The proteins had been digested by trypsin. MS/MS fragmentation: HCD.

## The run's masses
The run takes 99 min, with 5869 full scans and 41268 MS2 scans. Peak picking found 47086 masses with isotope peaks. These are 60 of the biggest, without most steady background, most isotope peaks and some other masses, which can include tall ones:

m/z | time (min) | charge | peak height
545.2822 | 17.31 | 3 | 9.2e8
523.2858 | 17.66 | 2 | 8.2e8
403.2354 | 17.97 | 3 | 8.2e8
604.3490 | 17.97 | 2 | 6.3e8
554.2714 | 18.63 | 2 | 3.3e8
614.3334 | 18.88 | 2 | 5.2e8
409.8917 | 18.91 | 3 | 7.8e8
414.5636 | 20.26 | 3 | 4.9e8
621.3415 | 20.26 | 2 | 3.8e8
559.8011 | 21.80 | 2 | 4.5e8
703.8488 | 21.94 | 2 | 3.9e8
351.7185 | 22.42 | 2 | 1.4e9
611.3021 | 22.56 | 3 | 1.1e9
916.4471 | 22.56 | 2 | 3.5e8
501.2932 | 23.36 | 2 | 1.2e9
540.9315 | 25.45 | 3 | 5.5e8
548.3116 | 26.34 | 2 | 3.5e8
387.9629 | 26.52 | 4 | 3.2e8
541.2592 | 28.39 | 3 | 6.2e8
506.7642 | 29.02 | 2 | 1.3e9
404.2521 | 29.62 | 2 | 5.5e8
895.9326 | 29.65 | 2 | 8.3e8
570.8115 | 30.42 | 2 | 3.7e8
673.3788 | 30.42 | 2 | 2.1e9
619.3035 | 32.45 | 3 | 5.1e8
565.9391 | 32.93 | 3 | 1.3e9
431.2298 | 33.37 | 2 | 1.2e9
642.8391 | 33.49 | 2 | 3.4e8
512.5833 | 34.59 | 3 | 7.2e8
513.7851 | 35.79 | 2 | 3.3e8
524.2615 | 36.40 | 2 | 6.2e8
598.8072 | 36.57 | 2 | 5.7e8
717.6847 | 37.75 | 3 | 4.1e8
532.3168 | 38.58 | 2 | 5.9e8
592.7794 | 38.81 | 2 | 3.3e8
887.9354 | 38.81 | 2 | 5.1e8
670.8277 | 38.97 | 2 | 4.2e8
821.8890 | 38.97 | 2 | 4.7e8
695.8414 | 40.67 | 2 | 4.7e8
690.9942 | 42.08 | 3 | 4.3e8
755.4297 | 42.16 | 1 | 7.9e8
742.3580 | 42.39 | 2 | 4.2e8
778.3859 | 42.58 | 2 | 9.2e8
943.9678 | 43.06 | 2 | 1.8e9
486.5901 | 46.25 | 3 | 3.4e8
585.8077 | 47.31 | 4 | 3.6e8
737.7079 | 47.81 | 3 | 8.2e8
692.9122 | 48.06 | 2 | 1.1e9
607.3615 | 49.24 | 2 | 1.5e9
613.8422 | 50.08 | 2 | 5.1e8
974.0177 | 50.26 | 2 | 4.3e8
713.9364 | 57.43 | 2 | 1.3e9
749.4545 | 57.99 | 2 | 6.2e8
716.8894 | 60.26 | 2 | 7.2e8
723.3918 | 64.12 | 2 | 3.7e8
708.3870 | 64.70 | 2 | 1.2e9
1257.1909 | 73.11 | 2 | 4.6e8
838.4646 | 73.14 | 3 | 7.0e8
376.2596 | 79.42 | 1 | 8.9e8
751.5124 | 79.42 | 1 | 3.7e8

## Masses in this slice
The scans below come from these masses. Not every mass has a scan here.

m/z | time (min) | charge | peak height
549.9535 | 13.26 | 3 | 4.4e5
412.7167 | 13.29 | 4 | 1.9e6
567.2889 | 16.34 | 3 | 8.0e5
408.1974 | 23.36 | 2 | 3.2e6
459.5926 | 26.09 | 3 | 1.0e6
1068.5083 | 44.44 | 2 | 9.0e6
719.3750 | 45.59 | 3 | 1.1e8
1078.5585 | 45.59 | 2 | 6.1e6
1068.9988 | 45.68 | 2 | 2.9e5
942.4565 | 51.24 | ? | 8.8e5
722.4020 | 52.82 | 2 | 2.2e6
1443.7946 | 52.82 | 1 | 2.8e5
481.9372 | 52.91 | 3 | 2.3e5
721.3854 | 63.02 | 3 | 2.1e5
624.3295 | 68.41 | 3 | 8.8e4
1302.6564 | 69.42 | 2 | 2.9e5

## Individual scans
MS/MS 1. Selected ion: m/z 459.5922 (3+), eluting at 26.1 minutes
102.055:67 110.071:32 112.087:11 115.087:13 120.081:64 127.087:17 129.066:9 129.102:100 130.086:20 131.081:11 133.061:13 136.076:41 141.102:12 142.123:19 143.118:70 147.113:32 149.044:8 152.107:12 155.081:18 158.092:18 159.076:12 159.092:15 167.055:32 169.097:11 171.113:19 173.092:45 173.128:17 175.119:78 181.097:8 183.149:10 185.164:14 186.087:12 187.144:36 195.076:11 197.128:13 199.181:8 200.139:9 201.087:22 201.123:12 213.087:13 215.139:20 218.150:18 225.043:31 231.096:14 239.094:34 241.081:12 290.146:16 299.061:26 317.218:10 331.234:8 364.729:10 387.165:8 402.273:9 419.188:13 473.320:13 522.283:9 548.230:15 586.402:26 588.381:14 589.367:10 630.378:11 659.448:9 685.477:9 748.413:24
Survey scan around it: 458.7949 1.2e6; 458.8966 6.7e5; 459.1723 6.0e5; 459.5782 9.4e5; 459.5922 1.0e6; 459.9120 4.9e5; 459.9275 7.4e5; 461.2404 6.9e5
Explained peaks:
* 175.119 = y1
* 120.081 = imm F
* 586.402 = y4
* 158.092 = y1-NH3
* 473.320 = y3
* 159.076 = b2
* 131.081 = a2
* 112.087 = imm R-NH3
* 685.477 = y5
Suggested sequence: TGSNFNAVILK[+57.0215]R
Estimated confidence: 0.40
Could also be: nothing close

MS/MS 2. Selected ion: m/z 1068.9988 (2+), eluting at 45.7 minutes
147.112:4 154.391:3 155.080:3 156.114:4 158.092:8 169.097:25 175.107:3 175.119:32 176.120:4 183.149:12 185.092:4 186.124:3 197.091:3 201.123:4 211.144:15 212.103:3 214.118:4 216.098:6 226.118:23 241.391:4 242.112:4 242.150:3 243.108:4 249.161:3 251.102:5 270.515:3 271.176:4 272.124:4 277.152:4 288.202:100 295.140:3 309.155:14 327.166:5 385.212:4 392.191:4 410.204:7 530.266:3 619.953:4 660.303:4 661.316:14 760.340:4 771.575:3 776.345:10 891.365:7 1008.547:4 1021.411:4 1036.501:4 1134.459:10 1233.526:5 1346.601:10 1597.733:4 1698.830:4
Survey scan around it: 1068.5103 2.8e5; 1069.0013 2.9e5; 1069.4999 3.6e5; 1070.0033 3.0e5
Explained peaks:
* 288.202 = y2
* 175.119 = y1
* 169.097 = int PA
* 226.118 = int PAG
* 211.144 = b2
* 661.316 = y5
* 183.149 = a2
* 1134.459 = y9
* 1346.601 = y11
* 776.345 = y6
* 158.092 = y1-NH3
* 891.365 = y7
* 251.102 = int SY
* 1233.526 = y10
* 327.166 = int PAGT
* 277.152 = int YL
* 271.176 = y2-NH3
* 214.118 = int VN
* 249.161 = int YL-CO
* 186.124 = int VN-CO
Suggested sequence: IPAGTTSYLVNQ[+0.9840]DDEEDLR
Estimated confidence: 0.35
Could also be: IPAGTTSYLVN[+0.9840]QDDEEDLR - 0.30; LPAGTTSYLVN[+0.9840]QDDEEDLR - 0.30

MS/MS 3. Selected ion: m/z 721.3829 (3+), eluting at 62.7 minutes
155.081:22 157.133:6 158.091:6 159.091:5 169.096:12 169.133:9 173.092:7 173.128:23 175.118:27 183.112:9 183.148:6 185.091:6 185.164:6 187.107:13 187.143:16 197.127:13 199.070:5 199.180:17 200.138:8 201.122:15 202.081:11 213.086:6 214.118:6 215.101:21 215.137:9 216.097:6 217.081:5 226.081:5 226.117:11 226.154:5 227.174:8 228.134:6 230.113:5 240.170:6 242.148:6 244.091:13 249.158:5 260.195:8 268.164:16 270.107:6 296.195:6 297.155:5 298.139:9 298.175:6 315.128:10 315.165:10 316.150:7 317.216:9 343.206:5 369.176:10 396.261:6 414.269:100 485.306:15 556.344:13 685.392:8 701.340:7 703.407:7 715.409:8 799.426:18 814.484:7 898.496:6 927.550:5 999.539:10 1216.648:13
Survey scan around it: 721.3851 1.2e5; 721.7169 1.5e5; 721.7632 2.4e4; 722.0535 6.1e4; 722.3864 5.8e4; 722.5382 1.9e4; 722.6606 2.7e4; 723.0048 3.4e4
Explained peaks:
* 414.269 = y4
* 215.101 = b2
* 799.426 = y8
* 268.164 = int PGL
* 485.306 = y5
* 187.107 = a2
* 556.344 = y6
* 226.117 = int APG
* 315.128 = int NEA
* 999.539 = y10
* 369.176 = b4-H2O
* 315.165 = int SNL
* 317.216 = y3
* 298.139 = b3-H2O
* 260.195 = y2
* 685.392 = y7
* 316.150 = b3
* 701.340 = b7
* 898.496 = y9
* 396.261 = y4-H2O
* 297.155 = int AAPG
Suggested sequence: VDTASNLFTTITVNEAAPGLK
Estimated confidence: 0.99
Could also be: nothing close

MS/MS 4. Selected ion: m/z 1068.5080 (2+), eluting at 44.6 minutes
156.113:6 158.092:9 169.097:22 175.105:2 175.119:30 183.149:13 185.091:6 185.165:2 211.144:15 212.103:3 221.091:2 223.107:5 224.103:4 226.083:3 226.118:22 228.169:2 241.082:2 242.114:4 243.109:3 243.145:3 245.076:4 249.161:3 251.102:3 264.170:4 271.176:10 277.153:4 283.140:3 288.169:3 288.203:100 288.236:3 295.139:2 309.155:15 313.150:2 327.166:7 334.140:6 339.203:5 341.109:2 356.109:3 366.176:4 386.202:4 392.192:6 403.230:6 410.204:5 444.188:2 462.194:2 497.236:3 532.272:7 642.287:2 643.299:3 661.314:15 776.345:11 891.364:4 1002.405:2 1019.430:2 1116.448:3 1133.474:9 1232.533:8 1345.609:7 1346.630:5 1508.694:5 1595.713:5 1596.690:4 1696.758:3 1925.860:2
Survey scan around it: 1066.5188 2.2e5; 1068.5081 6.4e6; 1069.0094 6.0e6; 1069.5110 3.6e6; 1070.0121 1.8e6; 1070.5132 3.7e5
Explained peaks:
* 288.203 = y2
* 175.119 = y1
* 226.118 = int PAG
* 169.097 = int PA
* 211.144 = b2
* 661.314 = y5
* 183.149 = a2
* 776.345 = y6
* 271.176 = y2-NH3
* 1133.474 = y9
* 158.092 = y1-NH3
* 1232.533 = y10
* 1345.609 = y11
* 327.166 = int PAGT
* 532.272 = y4
* 403.230 = y3
* 223.107 = int SY-CO
* 339.203 = b4
* 1595.713 = y13
* 1508.694 = y12
* 386.202 = y3-NH3
* 277.153 = int YL
* 245.076 = int DE
* 264.170 = b3-H2O
* 891.364 = y7
* 243.109 = int NQ
* 251.102 = int SY
* 1116.448 = y9-NH3
* 1696.758 = y14
* 249.161 = int YL-CO
* 643.299 = y5-H2O
* 1002.405 = y8-NH3
* 1925.860 = y17
* 1019.430 = y8
Suggested sequence: IPAGTTSYLVNQDDEEDLR
Estimated confidence: 0.50
Could also be: LPAGTTSYLVNQDDEEDLR - 0.50
The sequence fits with Ile and with Leu.

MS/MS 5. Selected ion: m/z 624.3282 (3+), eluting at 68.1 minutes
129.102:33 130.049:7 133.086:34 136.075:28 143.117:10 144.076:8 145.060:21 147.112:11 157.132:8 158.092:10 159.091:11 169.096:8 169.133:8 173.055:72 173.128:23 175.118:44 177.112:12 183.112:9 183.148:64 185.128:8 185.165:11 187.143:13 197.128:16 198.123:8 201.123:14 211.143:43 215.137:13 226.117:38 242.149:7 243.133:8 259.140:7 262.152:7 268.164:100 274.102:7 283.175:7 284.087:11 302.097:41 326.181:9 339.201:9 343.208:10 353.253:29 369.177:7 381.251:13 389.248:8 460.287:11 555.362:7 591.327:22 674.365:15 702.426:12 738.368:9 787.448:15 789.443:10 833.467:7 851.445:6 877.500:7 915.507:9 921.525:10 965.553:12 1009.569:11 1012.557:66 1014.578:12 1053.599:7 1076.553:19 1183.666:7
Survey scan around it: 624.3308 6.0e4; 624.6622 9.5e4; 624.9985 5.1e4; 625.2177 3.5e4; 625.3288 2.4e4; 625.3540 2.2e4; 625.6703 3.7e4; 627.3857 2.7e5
Explained peaks:
* 268.164 = int PLG
* 173.055 = b2
* 1012.557 = y9-CH4SO
* 175.118 = y1
* 302.097 = b3
* 591.327 = y5
* 145.060 = a2
* 1076.553 = y9
* 674.365 = y6-CH4SO
* 787.448 = y7-CH4SO
* 381.251 = int LPLG
* 284.087 = b3-H2O
* 460.287 = y4
* 158.092 = y1-NH3
* 915.507 = y8-CH4SO
* 339.201 = int IPQ
* 738.368 = y6
* 389.248 = y3
* 274.102 = a3
* 259.140 = y2-NH3
* 851.445 = y7
Suggested sequence: GDELPLGIPQLM[+15.9949]MALTR
Estimated confidence: 0.98
Could also be: nothing close

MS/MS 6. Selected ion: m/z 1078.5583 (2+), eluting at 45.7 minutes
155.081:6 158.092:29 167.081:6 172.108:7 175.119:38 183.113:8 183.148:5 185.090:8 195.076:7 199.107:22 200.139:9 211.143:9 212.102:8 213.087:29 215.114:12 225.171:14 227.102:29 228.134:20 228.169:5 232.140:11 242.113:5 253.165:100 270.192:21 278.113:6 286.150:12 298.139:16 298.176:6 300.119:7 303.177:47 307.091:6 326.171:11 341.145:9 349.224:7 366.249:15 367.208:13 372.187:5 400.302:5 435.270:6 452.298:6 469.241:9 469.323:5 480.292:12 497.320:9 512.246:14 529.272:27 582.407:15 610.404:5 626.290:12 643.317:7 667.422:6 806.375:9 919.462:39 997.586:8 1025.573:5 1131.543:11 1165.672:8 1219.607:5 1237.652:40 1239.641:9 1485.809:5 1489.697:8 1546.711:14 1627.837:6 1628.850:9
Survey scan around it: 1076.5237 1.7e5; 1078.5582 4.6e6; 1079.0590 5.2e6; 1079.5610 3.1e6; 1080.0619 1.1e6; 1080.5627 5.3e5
Explained peaks:
* 253.165 = b2-NH3
* 303.177 = y3
* 1237.652 = b12
* 919.462 = y8
* 175.119 = y1
* 213.087 = int PD
* 158.092 = y1-NH3
* 227.102 = int PE
* 529.272 = y5
* 199.107 = int PE-CO
* 270.192 = b2
* 228.134 = int LN
* 298.139 = int PEA
* 582.407 = a5
* 366.249 = b3-NH3
* 512.246 = y5-NH3
* 1546.711 = y15
* 480.292 = b4-NH3
* 626.290 = y6-NH3
* 286.150 = y3-NH3
* 215.114 = y2-NH3
* 232.140 = y2
* 326.171 = int PDI
* 1131.543 = y10
* 1628.850 = b15+i
* 341.145 = int NPE
* 497.320 = b4
* 200.139 = int LN-CO
* 806.375 = y7
* 212.102 = int NP
* 1489.697 = y14
* 185.090 = int PS
* 300.119 = int SPD
* 643.317 = y6
* 155.081 = int GP
* 667.422 = b6
* 1627.837 = b15
* 167.081 = int PS-H2O
* 278.113 = int YN
* 1025.573 = b10
* 610.404 = b5
* 469.323 = a4
* 242.113 = int GPS
Suggested sequence: LRLNIGPSSSPDIYNPEAGR
Estimated confidence: 0.99
Could also be: nothing close

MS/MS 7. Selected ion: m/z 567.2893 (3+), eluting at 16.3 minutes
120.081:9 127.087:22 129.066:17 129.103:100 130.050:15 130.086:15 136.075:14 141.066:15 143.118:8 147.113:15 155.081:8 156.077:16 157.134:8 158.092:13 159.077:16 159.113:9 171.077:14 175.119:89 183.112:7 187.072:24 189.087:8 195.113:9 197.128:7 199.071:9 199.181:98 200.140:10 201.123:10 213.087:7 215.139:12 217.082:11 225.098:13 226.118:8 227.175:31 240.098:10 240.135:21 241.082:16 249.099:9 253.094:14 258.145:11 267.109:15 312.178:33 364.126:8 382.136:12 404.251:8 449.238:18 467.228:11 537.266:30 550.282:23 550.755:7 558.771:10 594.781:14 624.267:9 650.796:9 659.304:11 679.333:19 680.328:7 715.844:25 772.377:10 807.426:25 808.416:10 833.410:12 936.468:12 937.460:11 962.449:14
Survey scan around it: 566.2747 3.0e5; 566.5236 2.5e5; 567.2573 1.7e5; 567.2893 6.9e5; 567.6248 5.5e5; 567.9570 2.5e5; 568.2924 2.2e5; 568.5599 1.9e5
Explained peaks: none
Suggested sequence: unknown

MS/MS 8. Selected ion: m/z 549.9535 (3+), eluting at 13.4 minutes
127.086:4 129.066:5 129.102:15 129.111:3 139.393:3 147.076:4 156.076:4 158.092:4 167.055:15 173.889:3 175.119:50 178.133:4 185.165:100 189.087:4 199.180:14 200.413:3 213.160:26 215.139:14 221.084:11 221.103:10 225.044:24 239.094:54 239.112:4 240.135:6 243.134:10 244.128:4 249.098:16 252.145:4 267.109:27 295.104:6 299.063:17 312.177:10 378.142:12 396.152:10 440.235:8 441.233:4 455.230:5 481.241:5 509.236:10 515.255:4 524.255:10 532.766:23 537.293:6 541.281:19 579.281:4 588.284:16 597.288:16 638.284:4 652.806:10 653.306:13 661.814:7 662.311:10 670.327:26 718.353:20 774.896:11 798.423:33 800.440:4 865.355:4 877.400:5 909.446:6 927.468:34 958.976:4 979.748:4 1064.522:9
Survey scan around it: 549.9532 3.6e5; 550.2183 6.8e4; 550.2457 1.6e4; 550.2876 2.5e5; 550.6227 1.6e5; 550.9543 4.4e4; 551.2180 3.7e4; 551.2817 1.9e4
Explained peaks:
* 185.165 = a2
* 175.119 = y1
* 927.468 = y7
* 798.423 = y6
* 267.109 = int EH
* 213.160 = b2
* 670.327 = y5
* 532.766 = y8²⁺
* 718.353 = y11²⁺
* 541.281 = y4
* 249.098 = int EH-H2O
* 588.284 = y9-H2O²⁺
* 597.288 = y9²⁺
* 215.139 = int LE-CO
* 653.306 = y5-NH3
* 378.142 = int EEH-H2O
* 774.896 = y12²⁺
* 524.255 = y4-NH3
* 662.311 = y10²⁺+i
* 509.236 = int LEEH
* 312.177 = y2
* 652.806 = y10-H2O²⁺
* 243.134 = int LE
* 396.152 = int EEH
* 1064.522 = y8
* 440.235 = y3
* 661.814 = y10²⁺
* 909.446 = y7-H2O
* 455.230 = y7-H2O²⁺
* 158.092 = y1-NH3
* 239.112 = int EH-CO
Suggested sequence: VLLEEHEKETQHR
Estimated confidence: 0.99
Could also be: nothing close

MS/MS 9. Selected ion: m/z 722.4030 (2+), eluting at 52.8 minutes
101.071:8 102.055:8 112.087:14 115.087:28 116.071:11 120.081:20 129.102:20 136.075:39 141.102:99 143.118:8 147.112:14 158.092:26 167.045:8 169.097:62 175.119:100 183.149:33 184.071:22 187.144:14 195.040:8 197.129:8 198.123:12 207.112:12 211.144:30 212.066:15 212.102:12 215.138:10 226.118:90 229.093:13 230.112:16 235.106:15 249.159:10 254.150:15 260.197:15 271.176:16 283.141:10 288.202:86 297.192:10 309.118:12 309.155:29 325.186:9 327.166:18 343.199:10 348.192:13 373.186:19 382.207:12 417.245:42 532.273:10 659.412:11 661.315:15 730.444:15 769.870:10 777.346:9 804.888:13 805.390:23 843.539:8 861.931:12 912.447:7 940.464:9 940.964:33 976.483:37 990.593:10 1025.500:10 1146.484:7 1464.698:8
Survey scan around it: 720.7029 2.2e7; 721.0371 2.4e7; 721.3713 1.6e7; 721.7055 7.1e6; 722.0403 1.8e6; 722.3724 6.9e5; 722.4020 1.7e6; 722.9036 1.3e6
Explained peaks:
* 120.081 = imm F
* 129.102 = y1-H2O
* 260.197 = y2
* 212.066 = b2-NH3
* 730.444 = y8
* 147.112 = y1
* 229.093 = b2
* 309.118 = b3-NH3
* 659.412 = y7
* 990.593 = y10
* 843.539 = y9
* 101.071 = imm Q
Suggested sequence: NNPQFLAGAASILK
Estimated confidence: 0.90
Could also be: nothing close

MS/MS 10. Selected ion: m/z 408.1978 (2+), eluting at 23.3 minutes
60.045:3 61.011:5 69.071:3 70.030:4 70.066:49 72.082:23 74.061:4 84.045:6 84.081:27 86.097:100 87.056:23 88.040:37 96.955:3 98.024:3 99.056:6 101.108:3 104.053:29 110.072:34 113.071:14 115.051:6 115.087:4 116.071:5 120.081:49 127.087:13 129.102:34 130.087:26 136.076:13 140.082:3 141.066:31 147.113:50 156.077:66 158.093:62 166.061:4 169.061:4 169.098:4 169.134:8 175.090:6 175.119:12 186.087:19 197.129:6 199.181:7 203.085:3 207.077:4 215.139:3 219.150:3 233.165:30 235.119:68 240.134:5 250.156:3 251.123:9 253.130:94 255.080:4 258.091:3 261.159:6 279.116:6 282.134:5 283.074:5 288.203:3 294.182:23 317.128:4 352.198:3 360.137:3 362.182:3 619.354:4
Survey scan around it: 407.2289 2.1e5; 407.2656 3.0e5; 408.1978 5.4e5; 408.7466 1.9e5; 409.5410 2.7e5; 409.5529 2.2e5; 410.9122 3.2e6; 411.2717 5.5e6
Explained peaks:
* 253.130 = y2
* 235.119 = y2-H2O
* 156.077 = y1
* 158.093 = a2
* 120.081 = imm F
* 70.066 = imm P
* 110.072 = imm H
* 104.053 = imm M
* 87.056 = a1
* 72.082 = imm V
* 186.087 = b2
* 251.123 = int MF-CO
* 169.134 = int VP-CO
* 279.116 = int MF
* 175.090 = int AM-CO
* 197.129 = int VP
* 169.061 = b2-NH3
* 317.128 = b3
* 203.085 = int AM
* 352.198 = y3
Suggested sequence: NAMFVPH
Estimated confidence: 0.95
Could also be: nothing close

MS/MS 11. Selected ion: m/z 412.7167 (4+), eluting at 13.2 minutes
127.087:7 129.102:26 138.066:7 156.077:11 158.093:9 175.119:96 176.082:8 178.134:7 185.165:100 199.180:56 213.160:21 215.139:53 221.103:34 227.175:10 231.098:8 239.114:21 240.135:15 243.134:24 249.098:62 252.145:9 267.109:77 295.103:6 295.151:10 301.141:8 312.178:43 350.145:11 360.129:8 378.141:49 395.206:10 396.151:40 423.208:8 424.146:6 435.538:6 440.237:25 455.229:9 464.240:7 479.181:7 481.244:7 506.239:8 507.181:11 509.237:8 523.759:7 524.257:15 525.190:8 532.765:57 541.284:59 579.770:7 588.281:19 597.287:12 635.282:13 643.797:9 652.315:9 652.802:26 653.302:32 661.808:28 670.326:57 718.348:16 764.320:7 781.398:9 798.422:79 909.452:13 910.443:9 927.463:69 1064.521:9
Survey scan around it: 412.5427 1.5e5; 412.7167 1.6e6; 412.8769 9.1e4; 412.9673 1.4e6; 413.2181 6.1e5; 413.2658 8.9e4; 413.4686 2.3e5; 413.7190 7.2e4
Same neutral mass as scan 8, at another charge and at about the same time. Recurring here: that scan's y5, y6, y7, y8, y8²⁺, y9²⁺, y10²⁺ and y11²⁺.
Explained peaks:
* 185.165 = a2
* 175.119 = y1
* 798.422 = y6
* 267.109 = int EH
* 927.463 = y7
* 249.098 = int EH-H2O
* 541.284 = y4
* 670.326 = y5
* 532.765 = y8²⁺
* 199.180 = int LL-CO
* 215.139 = int LE-CO
* 378.141 = int EEH-H2O
* 312.178 = y2
* 396.151 = int EEH
* 653.302 = y5-NH3
* 661.808 = y10²⁺
* 652.802 = y10-H2O²⁺
* 440.237 = y3
* 243.134 = int LE
* 239.114 = int EH-CO
* 213.160 = b2
* 588.281 = y9-H2O²⁺
* 718.348 = y11²⁺
* 524.257 = y4-NH3
* 909.452 = y7-H2O
* 597.287 = y9²⁺
* 227.175 = int LL
* 295.151 = y2-NH3
* 395.206 = int HEK
* 910.443 = y7-NH3
* 781.398 = y6-NH3
* 1064.521 = y8
* 455.229 = y7-H2O²⁺
* 158.093 = y1-NH3
* 652.315 = y5-H2O
* 525.190 = int EEHE
* 509.237 = int LEEH
* 423.208 = y3-NH3
* 231.098 = int ET
* 464.240 = y7²⁺
* 523.759 = y8-H2O²⁺
Suggested sequence: VLLEEHEKETQHR
Estimated confidence: 0.99
Could also be: nothing close

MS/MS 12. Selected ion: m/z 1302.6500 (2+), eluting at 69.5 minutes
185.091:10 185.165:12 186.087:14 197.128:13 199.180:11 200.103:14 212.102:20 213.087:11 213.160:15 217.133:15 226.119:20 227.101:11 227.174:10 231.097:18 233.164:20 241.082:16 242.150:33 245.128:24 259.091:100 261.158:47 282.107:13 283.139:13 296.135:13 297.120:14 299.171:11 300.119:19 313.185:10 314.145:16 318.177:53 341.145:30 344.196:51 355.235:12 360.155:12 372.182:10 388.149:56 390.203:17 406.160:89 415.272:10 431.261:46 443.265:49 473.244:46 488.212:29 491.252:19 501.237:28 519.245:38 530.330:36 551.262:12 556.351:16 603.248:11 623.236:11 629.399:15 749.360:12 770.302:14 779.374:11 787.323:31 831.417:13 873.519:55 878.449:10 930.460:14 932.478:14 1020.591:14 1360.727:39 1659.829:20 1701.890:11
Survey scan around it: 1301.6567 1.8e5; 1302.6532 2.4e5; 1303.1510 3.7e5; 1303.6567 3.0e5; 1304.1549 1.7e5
Explained peaks:
* 259.091 = b2
* 406.160 = b3
* 388.149 = b3-H2O
* 873.519 = y8
* 318.177 = y3
* 344.196 = int PFV
* 443.265 = int PFVV
* 261.158 = y2
* 431.261 = y4
* 1360.727 = y12
* 519.245 = b4
* 530.330 = y5
* 242.150 = int IQ
* 341.145 = int PEN
* 488.212 = int PENF
* 501.237 = b4-H2O
* 245.128 = int FP
* 212.102 = int NP
* 1659.829 = y15
* 491.252 = a4
* 300.119 = int PSD
* 231.097 = a2
* 390.203 = int EFL
* 241.082 = b2-H2O
* 314.145 = int QAN
* 556.351 = int PFVVI
* 629.399 = y6
* 213.160 = int VI
* 217.133 = int FP-CO
* 200.103 = int QA
* 1020.591 = y9
* 186.087 = int AN
* 282.107 = int PSD-H2O
* 831.417 = b7
* 283.139 = int ANP
* 355.235 = int LIQ
* 185.165 = int VI-CO
* 213.087 = int DP
* 227.101 = int PE
* 199.180 = int LI-CO
* 185.091 = int PS
* 313.185 = int IQA
* 227.174 = int LI
Suggested sequence: EEFLIQANPSDPENFPFVVIGNK
Estimated confidence: 0.99
Could also be: nothing close

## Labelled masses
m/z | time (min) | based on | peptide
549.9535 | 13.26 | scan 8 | VLLEEHEKETQHR
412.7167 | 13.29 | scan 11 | VLLEEHEKETQHR
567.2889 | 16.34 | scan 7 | unassigned
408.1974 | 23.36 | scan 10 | NAMFVPH
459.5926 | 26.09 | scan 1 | TGSNFNAVILK[+57.0215]R (only a guess)
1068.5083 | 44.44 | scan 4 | IPAGTTSYLVNQDDEEDLR (I or L uncertain)
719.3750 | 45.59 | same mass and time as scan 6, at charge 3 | LRLNIGPSSSPDIYNPEAGR
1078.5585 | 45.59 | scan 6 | LRLNIGPSSSPDIYNPEAGR
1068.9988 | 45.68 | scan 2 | IPAGTTSYLVNQ[+0.9840]DDEEDLR (site uncertain)
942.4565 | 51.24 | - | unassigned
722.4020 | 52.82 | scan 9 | NNPQFLAGAASILK
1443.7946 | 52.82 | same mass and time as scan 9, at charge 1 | NNPQFLAGAASILK
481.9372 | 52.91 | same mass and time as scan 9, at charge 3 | NNPQFLAGAASILK
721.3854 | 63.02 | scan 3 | VDTASNLFTTITVNEAAPGLK
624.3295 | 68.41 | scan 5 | GDELPLGIPQLM[+15.9949]MALTR
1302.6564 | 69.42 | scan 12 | EEFLIQANPSDPENFPFVVIGNK